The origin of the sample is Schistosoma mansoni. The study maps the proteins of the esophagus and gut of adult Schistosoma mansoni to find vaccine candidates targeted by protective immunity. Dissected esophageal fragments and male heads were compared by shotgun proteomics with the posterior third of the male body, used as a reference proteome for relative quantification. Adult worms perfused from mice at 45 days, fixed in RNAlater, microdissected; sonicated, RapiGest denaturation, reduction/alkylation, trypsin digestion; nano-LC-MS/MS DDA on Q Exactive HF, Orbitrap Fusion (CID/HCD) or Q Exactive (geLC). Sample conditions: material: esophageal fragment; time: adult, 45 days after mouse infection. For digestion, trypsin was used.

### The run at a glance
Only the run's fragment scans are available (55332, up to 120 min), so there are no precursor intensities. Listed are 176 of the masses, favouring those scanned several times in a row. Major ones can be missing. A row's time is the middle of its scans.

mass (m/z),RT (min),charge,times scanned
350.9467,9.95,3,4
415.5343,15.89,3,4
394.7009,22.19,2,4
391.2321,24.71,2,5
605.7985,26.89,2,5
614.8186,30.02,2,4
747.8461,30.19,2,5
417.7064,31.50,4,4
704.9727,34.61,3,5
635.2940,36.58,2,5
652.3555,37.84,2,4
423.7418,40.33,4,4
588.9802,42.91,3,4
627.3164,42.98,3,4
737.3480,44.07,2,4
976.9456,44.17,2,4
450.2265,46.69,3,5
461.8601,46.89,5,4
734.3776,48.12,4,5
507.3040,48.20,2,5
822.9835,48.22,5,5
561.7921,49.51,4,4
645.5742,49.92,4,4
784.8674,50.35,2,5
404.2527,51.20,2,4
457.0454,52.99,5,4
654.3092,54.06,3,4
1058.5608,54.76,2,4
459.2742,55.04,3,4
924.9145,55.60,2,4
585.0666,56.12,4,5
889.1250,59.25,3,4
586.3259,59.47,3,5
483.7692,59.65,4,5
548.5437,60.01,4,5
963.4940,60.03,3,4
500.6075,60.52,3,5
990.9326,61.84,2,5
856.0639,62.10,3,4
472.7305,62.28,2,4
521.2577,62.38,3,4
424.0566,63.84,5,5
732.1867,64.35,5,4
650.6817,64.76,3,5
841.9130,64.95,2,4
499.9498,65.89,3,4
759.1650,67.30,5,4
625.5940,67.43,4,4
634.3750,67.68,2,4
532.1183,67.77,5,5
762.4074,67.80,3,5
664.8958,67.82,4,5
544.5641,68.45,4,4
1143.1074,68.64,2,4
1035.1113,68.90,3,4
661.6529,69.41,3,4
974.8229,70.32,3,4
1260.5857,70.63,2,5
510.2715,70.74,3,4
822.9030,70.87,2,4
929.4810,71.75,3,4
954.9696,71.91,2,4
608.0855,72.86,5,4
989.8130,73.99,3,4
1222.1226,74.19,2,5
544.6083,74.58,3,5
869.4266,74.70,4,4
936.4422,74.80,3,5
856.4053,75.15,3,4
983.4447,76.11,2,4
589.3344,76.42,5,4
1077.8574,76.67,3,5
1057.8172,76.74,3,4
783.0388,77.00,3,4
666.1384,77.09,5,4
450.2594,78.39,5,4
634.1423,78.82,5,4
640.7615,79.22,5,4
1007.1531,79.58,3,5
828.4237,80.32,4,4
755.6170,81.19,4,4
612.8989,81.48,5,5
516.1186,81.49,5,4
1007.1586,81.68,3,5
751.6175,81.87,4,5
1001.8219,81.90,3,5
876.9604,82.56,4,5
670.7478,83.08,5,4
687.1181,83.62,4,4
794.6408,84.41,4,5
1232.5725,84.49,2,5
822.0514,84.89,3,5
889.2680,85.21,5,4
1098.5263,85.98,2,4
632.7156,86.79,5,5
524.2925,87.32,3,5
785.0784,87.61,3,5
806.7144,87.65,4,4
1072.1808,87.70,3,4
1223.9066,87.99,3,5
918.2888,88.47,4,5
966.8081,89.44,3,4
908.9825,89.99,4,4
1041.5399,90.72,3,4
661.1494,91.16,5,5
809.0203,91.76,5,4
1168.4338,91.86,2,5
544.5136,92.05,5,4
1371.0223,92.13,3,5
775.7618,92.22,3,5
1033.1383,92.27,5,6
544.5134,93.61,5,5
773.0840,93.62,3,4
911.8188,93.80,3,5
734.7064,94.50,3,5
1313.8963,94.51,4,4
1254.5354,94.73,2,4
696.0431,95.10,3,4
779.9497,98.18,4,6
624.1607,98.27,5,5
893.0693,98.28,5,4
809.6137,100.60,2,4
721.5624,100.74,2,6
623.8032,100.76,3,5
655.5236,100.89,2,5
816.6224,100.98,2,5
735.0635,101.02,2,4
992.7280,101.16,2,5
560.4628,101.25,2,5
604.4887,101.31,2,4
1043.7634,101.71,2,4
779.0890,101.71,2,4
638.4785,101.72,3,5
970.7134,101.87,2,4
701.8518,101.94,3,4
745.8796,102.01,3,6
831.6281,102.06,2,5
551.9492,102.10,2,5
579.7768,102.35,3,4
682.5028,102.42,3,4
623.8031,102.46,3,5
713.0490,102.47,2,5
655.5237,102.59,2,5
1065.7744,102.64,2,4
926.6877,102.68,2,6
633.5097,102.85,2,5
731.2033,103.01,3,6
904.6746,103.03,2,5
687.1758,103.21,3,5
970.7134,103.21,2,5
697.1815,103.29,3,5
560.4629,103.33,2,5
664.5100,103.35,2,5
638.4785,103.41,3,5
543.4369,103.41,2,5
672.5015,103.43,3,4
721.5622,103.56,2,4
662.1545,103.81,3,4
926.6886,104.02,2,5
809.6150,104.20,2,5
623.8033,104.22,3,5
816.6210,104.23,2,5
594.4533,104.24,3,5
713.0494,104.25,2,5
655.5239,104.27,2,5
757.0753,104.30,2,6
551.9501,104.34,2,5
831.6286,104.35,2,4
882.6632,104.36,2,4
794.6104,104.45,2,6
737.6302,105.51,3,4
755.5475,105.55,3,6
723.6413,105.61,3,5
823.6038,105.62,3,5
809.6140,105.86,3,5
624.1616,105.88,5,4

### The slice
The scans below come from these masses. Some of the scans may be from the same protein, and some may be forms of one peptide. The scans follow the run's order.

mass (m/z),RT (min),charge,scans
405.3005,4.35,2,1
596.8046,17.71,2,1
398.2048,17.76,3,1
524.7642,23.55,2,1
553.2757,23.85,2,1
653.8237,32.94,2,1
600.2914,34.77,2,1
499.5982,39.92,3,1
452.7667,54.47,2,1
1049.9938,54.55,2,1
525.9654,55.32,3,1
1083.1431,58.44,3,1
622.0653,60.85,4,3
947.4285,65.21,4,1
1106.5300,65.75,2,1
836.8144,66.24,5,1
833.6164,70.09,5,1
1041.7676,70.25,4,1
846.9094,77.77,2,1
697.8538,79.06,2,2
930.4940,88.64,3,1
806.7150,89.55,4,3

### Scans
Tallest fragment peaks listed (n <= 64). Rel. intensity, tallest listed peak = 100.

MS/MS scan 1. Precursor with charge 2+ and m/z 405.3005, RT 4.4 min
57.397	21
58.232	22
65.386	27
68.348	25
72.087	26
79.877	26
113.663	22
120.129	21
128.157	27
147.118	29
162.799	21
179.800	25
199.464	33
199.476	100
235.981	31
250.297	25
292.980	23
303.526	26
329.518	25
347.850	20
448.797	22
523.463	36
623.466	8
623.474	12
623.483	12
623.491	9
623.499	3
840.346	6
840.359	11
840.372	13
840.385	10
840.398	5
Assignments: no ion series assigned
Candidate peptides: no reliable match

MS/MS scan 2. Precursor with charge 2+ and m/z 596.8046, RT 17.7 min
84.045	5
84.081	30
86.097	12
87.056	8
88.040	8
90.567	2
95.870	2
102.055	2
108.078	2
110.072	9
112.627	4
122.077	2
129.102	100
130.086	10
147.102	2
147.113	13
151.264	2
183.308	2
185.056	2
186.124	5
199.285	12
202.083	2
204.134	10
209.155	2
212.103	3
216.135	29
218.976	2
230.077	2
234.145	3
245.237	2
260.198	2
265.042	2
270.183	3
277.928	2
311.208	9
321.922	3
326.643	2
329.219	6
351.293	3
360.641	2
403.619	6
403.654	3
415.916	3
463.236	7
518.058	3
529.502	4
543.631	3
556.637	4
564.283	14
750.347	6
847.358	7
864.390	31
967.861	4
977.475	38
Assignments:
147.113 y1 +K
204.134 y2 +G
463.236 y4 +C[+57.0215]V
564.283 y5 +T
750.347 y7 +GE
864.390 y8 +N
977.475 y9 +I
216.135 b2 +SK
329.219 b3 +I
129.102 y1-H2O
130.086 y1-NH3
186.124 y2-H2O
847.358 y8-NH3
311.208 b3-H2O
84.045 immonium E-H2O
84.081 immonium K-NH3
86.097 immonium L/I
87.056 immonium N
102.055 immonium E
Candidate peptides:
1) SKINGETC[+57.0215]VGK | very high

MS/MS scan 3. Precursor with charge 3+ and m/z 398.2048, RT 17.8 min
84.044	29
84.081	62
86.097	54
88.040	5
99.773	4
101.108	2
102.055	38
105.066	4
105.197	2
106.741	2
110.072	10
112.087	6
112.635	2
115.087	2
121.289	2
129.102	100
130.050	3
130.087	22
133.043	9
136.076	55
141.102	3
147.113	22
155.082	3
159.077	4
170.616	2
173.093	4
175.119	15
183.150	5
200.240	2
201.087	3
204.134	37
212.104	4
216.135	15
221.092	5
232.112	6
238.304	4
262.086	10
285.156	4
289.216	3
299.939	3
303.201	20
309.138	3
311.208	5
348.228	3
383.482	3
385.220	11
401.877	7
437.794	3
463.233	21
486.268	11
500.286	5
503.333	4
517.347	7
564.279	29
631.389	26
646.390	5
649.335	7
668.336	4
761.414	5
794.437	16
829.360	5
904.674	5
Same neutral mass as scan 2, in a different charge state and at about the same time. Shared peaks include that scan's b2, y1, y2, y4 and y5.
Assignments:
147.113 y1 +K
204.134 y2 +G
303.201 y3 +V
463.233 y4 +C[+57.0215]
564.279 y5 +T
216.135 b2 +SK
500.286 b5 +ING
129.102 y1-H2O
130.087 y1-NH3
311.208 b3-H2O
285.156 int(ING)
84.044 immonium E-H2O
84.081 immonium K-NH3
86.097 immonium L/I
101.108 immonium K
102.055 immonium E
133.043 immonium C(cam)
Candidate peptides:
1) SKINGETC[+57.0215]VGK | very high

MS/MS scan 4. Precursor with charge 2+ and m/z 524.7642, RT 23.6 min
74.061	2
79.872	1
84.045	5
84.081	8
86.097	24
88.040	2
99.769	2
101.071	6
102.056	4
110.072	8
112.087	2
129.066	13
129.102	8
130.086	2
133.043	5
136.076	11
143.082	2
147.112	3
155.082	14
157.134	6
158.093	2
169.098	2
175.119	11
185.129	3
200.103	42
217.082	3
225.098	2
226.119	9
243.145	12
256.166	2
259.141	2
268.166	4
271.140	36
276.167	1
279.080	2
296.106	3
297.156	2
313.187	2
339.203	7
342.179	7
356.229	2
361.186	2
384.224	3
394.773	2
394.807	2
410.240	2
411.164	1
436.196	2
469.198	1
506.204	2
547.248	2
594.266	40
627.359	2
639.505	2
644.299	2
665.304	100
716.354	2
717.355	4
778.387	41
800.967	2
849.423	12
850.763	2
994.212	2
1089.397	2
Assignments:
175.119 y1 +R
276.167 y2 +T
436.196 y3 +C[+57.0215]
594.266 y5 +AS
665.304 y6 +A
778.387 y7 +I
849.423 y8 +A
129.066 b2 +GA
200.103 b3 +A
271.140 b4 +A
384.224 b5 +I
158.093 y1-NH3
259.141 y2-NH3
506.204 y4-NH3
101.071 a2
243.145 a4
356.229 a5
143.082 int(AA)
157.134 int(AI-CO)
185.129 int(AI)
256.166 int(AAI)
74.061 immonium T
86.097 immonium L/I
112.087 immonium R-NH3
133.043 immonium C(cam)
Candidate peptides:
1) GAAAIAASC[+57.0215]TR | very high

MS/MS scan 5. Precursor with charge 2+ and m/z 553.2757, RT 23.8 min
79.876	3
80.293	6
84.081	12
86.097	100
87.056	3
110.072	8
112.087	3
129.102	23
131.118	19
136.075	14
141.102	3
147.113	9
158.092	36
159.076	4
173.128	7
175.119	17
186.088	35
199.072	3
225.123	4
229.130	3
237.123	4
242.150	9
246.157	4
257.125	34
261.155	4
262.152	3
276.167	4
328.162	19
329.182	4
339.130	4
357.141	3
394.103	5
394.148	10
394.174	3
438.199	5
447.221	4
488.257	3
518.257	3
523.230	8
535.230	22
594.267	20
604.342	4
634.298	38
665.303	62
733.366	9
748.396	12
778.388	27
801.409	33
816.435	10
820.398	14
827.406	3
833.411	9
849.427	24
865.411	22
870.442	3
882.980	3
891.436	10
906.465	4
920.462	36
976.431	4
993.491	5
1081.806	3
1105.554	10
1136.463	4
Compared with scan 4, this peptide measures about 57.02 Da heavier. Shared peaks include scan 4's y1, y2, y5, y6, y7 and y8. Shifted by that mass: that scan's b2 to 186.088, b3 to 257.125, b4 to 328.162.
Assignments:
175.119 y1 +R
276.167 y2 +T
523.230 y4 +SC[+57.0215]
594.267 y5 +A
665.303 y6 +A
778.388 y7 +I
849.427 y8 +A
920.462 y9 +A
186.088 b2 +[+57.0215]-GA
257.125 b3 +A
328.162 b4 +A
87.056 a1
158.092 a2
229.130 a3
159.076 int(AS)
86.097 immonium L/I
112.087 immonium R-NH3
Candidate peptides:
1) [+57.0215]-GAAAIAASC[+57.0215]TR | moderate

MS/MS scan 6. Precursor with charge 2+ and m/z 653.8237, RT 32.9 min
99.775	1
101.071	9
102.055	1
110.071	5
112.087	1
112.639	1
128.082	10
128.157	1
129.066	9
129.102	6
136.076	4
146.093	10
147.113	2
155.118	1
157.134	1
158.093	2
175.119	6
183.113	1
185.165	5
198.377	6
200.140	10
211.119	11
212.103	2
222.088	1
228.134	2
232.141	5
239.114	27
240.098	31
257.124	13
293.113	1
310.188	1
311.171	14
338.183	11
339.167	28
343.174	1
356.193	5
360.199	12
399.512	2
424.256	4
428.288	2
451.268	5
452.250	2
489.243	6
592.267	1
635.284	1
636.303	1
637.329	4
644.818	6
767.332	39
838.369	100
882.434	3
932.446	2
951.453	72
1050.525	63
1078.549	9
Assignments:
175.119 y1 +R
232.141 y2 +G
360.199 y3 +Q
489.243 y4 +E
767.332 y6 +DY
838.369 y7 +A
951.453 y8 +I
1050.525 y9 +V
257.124 b2 +QQ
356.193 b3 +V
158.093 y1-NH3
343.174 y3-NH3
635.284 y5-NH3
239.114 b2-H2O
240.098 b2-NH3
338.183 b3-H2O
339.167 b3-NH3
451.268 b4-H2O
452.250 b4-NH3
637.329 b6-H2O
101.071 a1
644.818 p-H2O++
200.140 int(QV-CO)
228.134 int(QV)
293.113 int(YE)
102.055 immonium E
112.087 immonium R-NH3
136.076 immonium Y
Candidate peptides:
1) QQVIADYEQGR | very high

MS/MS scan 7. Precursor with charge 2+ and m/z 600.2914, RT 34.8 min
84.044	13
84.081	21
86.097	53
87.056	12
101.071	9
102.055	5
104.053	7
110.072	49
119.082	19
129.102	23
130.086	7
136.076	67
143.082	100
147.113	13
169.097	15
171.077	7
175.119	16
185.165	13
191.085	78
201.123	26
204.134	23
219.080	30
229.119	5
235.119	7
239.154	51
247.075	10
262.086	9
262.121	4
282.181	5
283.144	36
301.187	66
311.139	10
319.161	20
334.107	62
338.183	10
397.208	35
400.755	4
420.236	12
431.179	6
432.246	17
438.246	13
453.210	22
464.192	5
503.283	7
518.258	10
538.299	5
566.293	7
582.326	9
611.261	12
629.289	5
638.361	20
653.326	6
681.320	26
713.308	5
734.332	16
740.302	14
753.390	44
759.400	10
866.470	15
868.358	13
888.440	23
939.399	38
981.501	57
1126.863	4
Assignments:
147.113 y1 +K
204.134 y2 +G
301.187 y3 +P
438.246 y4 +H
638.361 y6 +SL
753.390 y7 +D
866.470 y8 +I
981.501 y9 +D
219.080 b2 +SM
334.107 b3 +D
129.102 y1-H2O
130.086 y1-NH3
420.236 y4-H2O
191.085 a2
338.183 int(SLH)
431.179 int(DIDS)
453.210 int(DSLH)
84.081 immonium K-NH3
86.097 immonium L/I
104.053 immonium M
110.072 immonium H
Candidate peptides:
1) SMDIDSLHPGK | very high

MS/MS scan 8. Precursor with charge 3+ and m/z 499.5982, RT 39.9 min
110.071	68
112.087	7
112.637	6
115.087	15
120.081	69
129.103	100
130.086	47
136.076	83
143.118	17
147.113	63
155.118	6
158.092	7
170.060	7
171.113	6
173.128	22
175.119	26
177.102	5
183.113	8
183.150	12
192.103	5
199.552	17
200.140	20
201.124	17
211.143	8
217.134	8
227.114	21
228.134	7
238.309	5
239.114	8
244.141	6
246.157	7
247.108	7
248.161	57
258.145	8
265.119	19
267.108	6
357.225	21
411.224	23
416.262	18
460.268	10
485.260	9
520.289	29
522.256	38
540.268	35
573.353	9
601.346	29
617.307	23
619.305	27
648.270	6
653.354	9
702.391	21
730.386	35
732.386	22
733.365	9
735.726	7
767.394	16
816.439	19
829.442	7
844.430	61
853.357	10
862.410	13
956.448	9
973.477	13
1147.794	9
Assignments:
147.113 y1 +K
248.161 y2 +T
411.224 y3 +Y
540.268 y4 +E
653.354 y5 +I
767.394 y6 +N
522.256 y8++ +FE
201.124 b2 +LS
357.225 b3 +R
601.346 b5 +PF
730.386 b6 +E
844.430 b7 +N
129.103 y1-H2O
130.086 y1-NH3
183.113 b2-H2O
173.128 a2
573.353 a5
702.391 a6
816.439 a7
200.140 int(NI-CO)
228.134 int(NI)
244.141 int(SR)
247.108 int(YT-H2O)
265.119 int(YT)
112.087 immonium R-NH3
120.081 immonium F
136.076 immonium Y
Candidate peptides:
1) LSRPFENIEYTK | very high

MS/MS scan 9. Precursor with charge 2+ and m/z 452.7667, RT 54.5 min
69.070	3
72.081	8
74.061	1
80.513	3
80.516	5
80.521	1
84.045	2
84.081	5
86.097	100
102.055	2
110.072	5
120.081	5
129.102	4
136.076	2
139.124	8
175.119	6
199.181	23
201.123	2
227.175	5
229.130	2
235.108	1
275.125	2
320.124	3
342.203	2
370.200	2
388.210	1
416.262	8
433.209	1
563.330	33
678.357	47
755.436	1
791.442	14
Assignments:
175.119 y1 +R
416.262 y4 +GLA
563.330 y5 +F
678.357 y6 +D
791.442 y7 +L
227.175 b2 +IL
342.203 b3 +D
229.130 y2-NH3
199.181 a2
320.124 int(DFG)
433.209 int(LDFG)
86.097 immonium L/I
120.081 immonium F
Candidate peptides:
1) ILDFGLAR | moderate
2) IIDFGLAR | very low
Leucine and isoleucine cannot be told apart here.

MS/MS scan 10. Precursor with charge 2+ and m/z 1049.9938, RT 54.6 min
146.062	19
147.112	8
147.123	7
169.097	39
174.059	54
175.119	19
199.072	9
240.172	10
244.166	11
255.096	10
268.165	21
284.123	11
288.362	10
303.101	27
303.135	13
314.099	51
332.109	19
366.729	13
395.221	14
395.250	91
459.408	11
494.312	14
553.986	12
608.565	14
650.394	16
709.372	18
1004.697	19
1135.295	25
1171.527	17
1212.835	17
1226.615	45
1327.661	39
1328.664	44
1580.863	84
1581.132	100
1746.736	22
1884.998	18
Assignments:
147.112 y1 +K
244.166 y2 +P
494.312 y4 +LH
650.394 y6 +GV
1226.615 y11
1327.661 y12 +T
174.059 b1 +[+42.0106]-M
303.101 b2 +E
146.062 a1
268.165 int(PAV)
284.123 int(DPA)
314.099 int(ESD-H2O)
332.109 int(ESD)
1328.664 y12 isotope
Candidate peptides:
1) [+42.0106]-MESDPAVTSTVC[+57.0215]EGVLHPK | high

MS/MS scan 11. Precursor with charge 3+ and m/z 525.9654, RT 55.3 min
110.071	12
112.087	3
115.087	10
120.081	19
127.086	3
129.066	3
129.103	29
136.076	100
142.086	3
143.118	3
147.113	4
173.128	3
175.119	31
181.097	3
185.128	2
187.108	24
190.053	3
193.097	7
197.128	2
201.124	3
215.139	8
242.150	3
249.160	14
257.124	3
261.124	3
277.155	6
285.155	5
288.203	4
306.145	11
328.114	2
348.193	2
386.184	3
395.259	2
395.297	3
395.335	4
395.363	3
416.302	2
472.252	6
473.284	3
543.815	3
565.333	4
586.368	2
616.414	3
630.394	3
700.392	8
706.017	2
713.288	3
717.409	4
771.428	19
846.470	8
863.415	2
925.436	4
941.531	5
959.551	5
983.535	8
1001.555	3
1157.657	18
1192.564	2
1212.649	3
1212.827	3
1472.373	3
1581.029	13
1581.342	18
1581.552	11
Assignments:
175.119 y1 +R
543.815 y10++
1157.657 y11 +A
306.145 b3 +AAY
700.392 y5-NH3
771.428 y6-NH3
941.531 y8-NH3
472.252 b5-H2O
115.087 a2
129.066 int(AG)
185.128 int(LA)
242.150 int(LAG)
249.160 int(YL-CO)
257.124 int(AGAG)
277.155 int(YL)
348.193 int(AYL)
112.087 immonium R-NH3
136.076 immonium Y
Candidate peptides:
1) AAYLAGAGIAC[+57.0215]ILRR | high
Looks chimeric with: DVTFHPDDIVISEDVIKR (4+), giving y3 416.302, y5 630.394, y7 846.470, y8 959.551

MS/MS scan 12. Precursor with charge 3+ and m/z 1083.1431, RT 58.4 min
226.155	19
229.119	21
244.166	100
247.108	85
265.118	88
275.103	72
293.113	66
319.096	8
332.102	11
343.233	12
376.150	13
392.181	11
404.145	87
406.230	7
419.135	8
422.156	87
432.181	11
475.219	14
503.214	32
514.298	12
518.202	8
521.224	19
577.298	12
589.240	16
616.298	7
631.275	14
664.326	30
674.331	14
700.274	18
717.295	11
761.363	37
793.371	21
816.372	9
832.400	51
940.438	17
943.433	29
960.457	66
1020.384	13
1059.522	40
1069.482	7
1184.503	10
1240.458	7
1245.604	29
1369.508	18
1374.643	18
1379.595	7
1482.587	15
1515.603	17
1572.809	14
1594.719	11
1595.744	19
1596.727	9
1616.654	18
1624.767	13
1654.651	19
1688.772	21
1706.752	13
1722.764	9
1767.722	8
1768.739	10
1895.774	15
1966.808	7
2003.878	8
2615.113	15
Assignments:
244.166 y2 +PK
343.233 y3 +V
514.298 y5 +GN
674.331 y6 +C[+57.0215]
761.363 y7 +S
832.400 y8 +A
960.457 y9 +Q
1059.522 y10 +V
1245.604 y11 +W
1374.643 y12 +E
1594.719 y14 +GY
2003.878 y18
293.113 b2 +EY
422.156 b3 +E
521.224 b4 +V
226.155 y2-H2O
943.433 y9-NH3
275.103 b2-H2O
404.145 b3-H2O
503.214 b4-H2O
616.298 b5-H2O
265.118 a2
229.119 int(EV)
332.102 int(C[+57.0215]GN)
392.181 int(YEV)
419.135 int(SC[+57.0215]GN)
Candidate peptides:
1) EYEVLC[+57.0215]DTSFSGHQGYEWVQASC[+57.0215]GNVPK | very high

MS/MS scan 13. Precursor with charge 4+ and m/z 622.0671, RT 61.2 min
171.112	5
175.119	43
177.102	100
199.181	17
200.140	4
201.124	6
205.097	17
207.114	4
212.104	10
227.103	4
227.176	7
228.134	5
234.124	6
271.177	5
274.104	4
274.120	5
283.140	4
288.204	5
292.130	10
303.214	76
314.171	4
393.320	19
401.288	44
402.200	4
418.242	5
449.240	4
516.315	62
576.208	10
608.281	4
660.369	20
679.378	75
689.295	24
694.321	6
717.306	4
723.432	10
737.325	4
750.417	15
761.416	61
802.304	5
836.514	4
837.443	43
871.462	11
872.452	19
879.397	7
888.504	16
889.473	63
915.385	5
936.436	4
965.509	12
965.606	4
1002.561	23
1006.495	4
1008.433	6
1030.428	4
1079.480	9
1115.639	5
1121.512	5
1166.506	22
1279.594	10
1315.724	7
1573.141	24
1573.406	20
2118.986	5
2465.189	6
Assignments:
175.119 y1 +R
303.214 y2 +K
418.242 y3 +D
660.369 y5 +EL
761.416 y6 +T
889.473 y7 +Q
1002.561 y8 +L
1115.639 y9 +L
1315.724 y11 +AE
205.097 b2 +GF
292.130 b3 +S
871.462 y7-H2O
872.452 y7-NH3
274.120 b3-H2O
177.102 a2
199.181 int(LL-CO)
227.176 int(LL)
274.104 int(SAD)
314.171 int(AEL)
Candidate peptides:
1) GFSADGVEGHNVAELLQTELDKR | very high
Looks chimeric with: IGC[+57.0215]KDDPENFEEIHKQVVQSAYDIIR (5+), giving b2 171.112, y2 288.204, y3 401.288, y4 516.315, y5 679.378, b6 689.295, y6 750.417, y7 837.443, b8 915.385, y8 965.509

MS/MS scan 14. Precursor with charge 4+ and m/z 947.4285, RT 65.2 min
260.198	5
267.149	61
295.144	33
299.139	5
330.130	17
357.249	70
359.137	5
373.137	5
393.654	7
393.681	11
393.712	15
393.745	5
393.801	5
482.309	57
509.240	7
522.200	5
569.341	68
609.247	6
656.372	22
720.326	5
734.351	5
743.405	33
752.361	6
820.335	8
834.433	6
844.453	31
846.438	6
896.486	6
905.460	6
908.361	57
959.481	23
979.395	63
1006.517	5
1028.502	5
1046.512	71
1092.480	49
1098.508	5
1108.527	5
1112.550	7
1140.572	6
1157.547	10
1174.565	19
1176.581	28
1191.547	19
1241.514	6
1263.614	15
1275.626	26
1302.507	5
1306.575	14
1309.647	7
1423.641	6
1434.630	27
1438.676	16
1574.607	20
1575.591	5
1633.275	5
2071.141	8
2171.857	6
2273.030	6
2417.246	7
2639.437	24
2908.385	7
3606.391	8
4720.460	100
Assignments: no ion series assigned
Candidate peptides: no peptide assigned

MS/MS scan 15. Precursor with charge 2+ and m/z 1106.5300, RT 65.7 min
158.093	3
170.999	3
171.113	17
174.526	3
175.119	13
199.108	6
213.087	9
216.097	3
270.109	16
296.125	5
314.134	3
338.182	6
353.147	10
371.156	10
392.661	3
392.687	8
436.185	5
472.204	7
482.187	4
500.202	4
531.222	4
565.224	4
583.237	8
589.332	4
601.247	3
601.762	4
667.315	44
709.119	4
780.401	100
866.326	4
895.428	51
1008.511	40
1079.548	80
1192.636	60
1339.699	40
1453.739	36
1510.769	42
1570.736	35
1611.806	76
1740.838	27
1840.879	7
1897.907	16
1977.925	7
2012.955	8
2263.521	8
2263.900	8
Assignments:
175.119 y1 +R
338.182 y2 +Y
667.315 y6
780.401 y7 +L
895.428 y8 +D
1008.511 y9 +L
1079.548 y10 +A
1192.636 y11 +L
1339.699 y12 +F
1453.739 y13 +N
1510.769 y14 +G
1611.806 y15 +T
199.108 b2 +TP
314.134 b3 +N[+0.9840]
371.156 b4 +G
472.204 b5 +T
601.247 b6 +E
158.093 y1-NH3
296.125 b3-H2O
353.147 b4-H2O
583.237 b6-H2O
171.113 a2
213.087 int(PN[+0.9840])
216.097 int(TN)
270.109 int(PN[+0.9840]G)
436.185 int(GTNY)
500.202 int(PN[+0.9840]GTE)
Candidate peptides:
1) TPN[+0.9840]GTETGNFLALDLGGTNYR | very high

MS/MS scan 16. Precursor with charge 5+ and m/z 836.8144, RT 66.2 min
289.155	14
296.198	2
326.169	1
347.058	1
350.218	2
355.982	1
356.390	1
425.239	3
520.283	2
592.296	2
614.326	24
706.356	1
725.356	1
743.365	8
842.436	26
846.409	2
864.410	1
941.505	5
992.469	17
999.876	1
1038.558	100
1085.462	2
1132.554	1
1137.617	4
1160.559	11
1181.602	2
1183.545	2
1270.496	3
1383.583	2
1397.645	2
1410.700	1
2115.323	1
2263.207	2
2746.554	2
Assignments:
614.326 y5
743.365 y6 +E
842.436 y7 +V
941.505 y8 +V
1038.558 y9 +P
1137.617 y10 +V
592.296 b5
992.469 b8 +ERD
1160.559 b10 +PA
1410.700 b12 +HL
725.356 y6-H2O
296.198 int(VPV)
326.169 int(VEP)
350.218 int(LHV)
425.239 int(PVVE)
Candidate peptides:
1) YLTDVERDPAHLLYNTHYM[+15.9949]LTDDLHVPVVEPIDNR | high

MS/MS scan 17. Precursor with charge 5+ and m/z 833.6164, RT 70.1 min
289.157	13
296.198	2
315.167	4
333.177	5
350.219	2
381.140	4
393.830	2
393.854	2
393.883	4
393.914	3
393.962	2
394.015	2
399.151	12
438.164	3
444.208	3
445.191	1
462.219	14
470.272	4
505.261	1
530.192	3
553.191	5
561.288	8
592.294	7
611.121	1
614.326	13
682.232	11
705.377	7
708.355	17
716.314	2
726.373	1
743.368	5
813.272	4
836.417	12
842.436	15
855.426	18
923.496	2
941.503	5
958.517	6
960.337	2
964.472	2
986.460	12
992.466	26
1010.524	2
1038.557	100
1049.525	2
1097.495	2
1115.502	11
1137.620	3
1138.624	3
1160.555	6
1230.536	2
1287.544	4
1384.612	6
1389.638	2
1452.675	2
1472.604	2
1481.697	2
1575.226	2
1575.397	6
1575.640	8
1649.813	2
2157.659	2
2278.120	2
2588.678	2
Relative to scan 16, this peptide measures about 15.99 Da lighter. The peaks in common include that scan's b8, b10, y5, y6, y7, y8, y9 and y10.
Assignments:
289.157 y2 +NR
614.326 y5 +PID
743.368 y6 +E
842.436 y7 +V
941.503 y8 +V
1038.557 y9 +P
1137.620 y10 +V
592.294 b5
992.466 b8 +ERD
1160.555 b10 +PA
923.496 y8-H2O
964.472 a8
296.198 int(VPV)
350.219 int(LHV)
445.191 int(TDVE)
1138.624 y10 isotope
Candidate peptides:
1) YLTDVERDPAHLLYNTHYMLTDDLHVPVVEPIDNR | high

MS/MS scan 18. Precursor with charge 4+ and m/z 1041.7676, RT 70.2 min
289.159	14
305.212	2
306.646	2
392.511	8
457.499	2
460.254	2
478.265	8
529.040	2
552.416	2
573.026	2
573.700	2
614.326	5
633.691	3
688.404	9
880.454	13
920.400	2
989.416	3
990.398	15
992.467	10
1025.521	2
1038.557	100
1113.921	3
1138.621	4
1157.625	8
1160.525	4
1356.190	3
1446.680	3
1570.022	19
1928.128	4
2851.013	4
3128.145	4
The same neutral mass as scan 17, at another charge and at about the same time. Shared peaks include scan 17's b8, y2, y5 and y9.
Assignments:
289.159 y2 +NR
614.326 y5 +PID
1038.557 y9
992.467 b8
Candidate peptides:
1) YLTDVERDPAHLLYNTHYMLTDDLHVPVVEPIDNR | low

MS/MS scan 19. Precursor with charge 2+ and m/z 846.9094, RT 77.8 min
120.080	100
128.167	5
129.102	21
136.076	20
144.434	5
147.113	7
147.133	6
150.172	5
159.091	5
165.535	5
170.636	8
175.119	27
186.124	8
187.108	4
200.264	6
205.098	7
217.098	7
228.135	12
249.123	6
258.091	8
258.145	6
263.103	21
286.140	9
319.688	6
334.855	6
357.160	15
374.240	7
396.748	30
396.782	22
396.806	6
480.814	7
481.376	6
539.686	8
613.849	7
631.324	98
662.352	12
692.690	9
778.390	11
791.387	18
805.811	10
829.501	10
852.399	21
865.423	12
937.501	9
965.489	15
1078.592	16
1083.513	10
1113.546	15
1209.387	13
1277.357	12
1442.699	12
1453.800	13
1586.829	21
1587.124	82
Assignments:
147.113 y1 +K
374.240 y3 +VQ
631.324 y5 +PC[+57.0215]
778.390 y6 +F
865.423 y7 +S
1113.546 y9 +TF
263.103 b2 +FD
129.102 y1-H2O
258.145 y2-NH3
286.140 int(DLG)
357.160 int(PC[+57.0215]V)
120.080 immonium F
Candidate peptides:
1) FDLGFTFSFPC[+57.0215]VQK | very high
Looks chimeric with: NILHEMNIINVMNNVESTALDR (3+), giving y1 175.119, b2 228.135, y6 662.352, y7 791.387, b7 852.399, b8 965.489

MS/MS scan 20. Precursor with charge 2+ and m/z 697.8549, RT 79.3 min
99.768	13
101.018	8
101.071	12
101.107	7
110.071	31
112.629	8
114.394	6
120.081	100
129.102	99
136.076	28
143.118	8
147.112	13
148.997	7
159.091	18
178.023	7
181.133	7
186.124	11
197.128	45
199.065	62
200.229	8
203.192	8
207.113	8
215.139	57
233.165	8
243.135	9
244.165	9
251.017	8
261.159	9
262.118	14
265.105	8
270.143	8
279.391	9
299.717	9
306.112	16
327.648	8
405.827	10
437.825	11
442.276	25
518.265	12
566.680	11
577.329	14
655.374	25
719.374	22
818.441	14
Assignments: no ion series assigned
Candidate peptides: no reliable match

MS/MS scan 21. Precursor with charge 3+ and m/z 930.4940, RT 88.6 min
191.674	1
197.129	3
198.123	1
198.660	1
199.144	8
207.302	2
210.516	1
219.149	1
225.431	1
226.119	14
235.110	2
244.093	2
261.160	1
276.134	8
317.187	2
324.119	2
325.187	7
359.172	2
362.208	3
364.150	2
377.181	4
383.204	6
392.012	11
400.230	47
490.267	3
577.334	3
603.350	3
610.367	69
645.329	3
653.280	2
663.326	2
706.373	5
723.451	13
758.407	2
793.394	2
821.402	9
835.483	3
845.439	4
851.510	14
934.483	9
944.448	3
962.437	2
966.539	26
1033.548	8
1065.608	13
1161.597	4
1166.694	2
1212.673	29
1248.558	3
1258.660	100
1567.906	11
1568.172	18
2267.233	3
Assignments:
400.230 y3 +PQR
610.367 y5 +PI
723.451 y6 +L
851.510 y7 +Q
966.539 y8 +D
1065.608 y9 +V
1212.673 y10 +F
199.144 b2 +VV
362.208 b3 +Y
383.204 y3-NH3
645.329 b6-H2O
758.407 b7-H2O
845.439 b8-H2O
198.123 int(PQ-CO)
226.119 int(PQ)
235.110 int(YA)
244.093 int(DQ)
261.160 int(LF)
364.150 int(YAE)
Candidate peptides:
1) VVYAETLSELEETLFVDQLPIPQR | high

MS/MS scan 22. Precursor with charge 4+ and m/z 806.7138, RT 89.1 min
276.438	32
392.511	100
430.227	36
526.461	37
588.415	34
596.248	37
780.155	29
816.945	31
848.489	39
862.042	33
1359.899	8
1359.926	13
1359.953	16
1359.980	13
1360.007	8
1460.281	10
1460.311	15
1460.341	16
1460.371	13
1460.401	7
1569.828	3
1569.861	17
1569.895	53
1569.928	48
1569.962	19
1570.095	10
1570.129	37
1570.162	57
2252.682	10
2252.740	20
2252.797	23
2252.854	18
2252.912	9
Assignments: no ion series assigned
Candidate peptides: no reliable match

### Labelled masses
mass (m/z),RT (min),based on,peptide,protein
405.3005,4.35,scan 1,unassigned,-
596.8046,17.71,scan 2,SKINGETC[+57.0215]VGK,DUF3421 domain-containing protein (A0A5K4FBP2)
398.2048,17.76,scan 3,SKINGETC[+57.0215]VGK,DUF3421 domain-containing protein (A0A5K4FBP2)
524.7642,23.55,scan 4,GAAAIAASC[+57.0215]TR,Hexokinase (Q26609)
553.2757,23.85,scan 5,[+57.0215]-GAAAIAASC[+57.0215]TR (uncertain),"Hexokinase (Q26609), if the peptide is right"
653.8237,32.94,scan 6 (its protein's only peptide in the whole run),QQVIADYEQGR,Endothelial differentiation-related factor 1 (G4VEG1) (rests on one peptide)
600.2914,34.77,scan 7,SMDIDSLHPGK,Hexokinase (Q26609)
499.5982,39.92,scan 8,LSRPFENIEYTK,mitogen-activated protein kinase (A0A3Q0KM47)
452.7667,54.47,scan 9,ILDFGLAR (I or L uncertain),mitogen-activated protein kinase (A0A3Q0KM47)
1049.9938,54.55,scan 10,[+42.0106]-MESDPAVTSTVC[+57.0215]EGVLHPK,Rho GTPase-activating protein 68F (A0A5K4F9V7)
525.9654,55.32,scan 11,AAYLAGAGIAC[+57.0215]ILRR,Hexokinase (Q26609)
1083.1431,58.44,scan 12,EYEVLC[+57.0215]DTSFSGHQGYEWVQASC[+57.0215]GNVPK,DUF3421 domain-containing protein (A0A5K4FBP2)
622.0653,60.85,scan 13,GFSADGVEGHNVAELLQTELDKR,Hexokinase (Q26609)
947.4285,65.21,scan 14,unassigned,-
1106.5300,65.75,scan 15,TPN[+0.9840]GTETGNFLALDLGGTNYR,Hexokinase (Q26609)
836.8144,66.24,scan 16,YLTDVERDPAHLLYNTHYM[+15.9949]LTDDLHVPVVEPIDNR,Hexokinase (Q26609)
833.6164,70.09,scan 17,YLTDVERDPAHLLYNTHYMLTDDLHVPVVEPIDNR,Hexokinase (Q26609)
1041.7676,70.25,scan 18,YLTDVERDPAHLLYNTHYMLTDDLHVPVVEPIDNR (uncertain),"Hexokinase (Q26609), if the peptide is right"
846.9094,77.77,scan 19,FDLGFTFSFPC[+57.0215]VQK,Hexokinase (Q26609)
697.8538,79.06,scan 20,unassigned,-
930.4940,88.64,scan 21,VVYAETLSELEETLFVDQLPIPQR,Rho GTPase-activating protein 68F (A0A5K4F9V7)
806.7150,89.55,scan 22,unassigned,-

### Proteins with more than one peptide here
- Scans 2, 3 and 12: 2 peptides of DUF3421 domain-containing protein (A0A5K4FBP2). These scans cover residues 69-96 and 114-124 of its 155 residues.
- Scans 4, 7, 11, 13, 15, 16, 17 and 19: 7 peptides of Hexokinase (Q26609). These scans cover residues 61-81, 137-150, 163-185, 269-279, 327-361, 374-388 and 439-449 of its 451 residues. Scans 5 and 18 may belong here too.
- Scans 8 and 9: 2 peptides of mitogen-activated protein kinase (A0A3Q0KM47). These scans cover residues 58-69 and 169-176 of its 370 residues.
- Scans 10 and 21: 2 peptides of Rho GTPase-activating protein 68F (A0A5K4F9V7). These scans cover residues 1-19 and 270-293 of its 545 residues.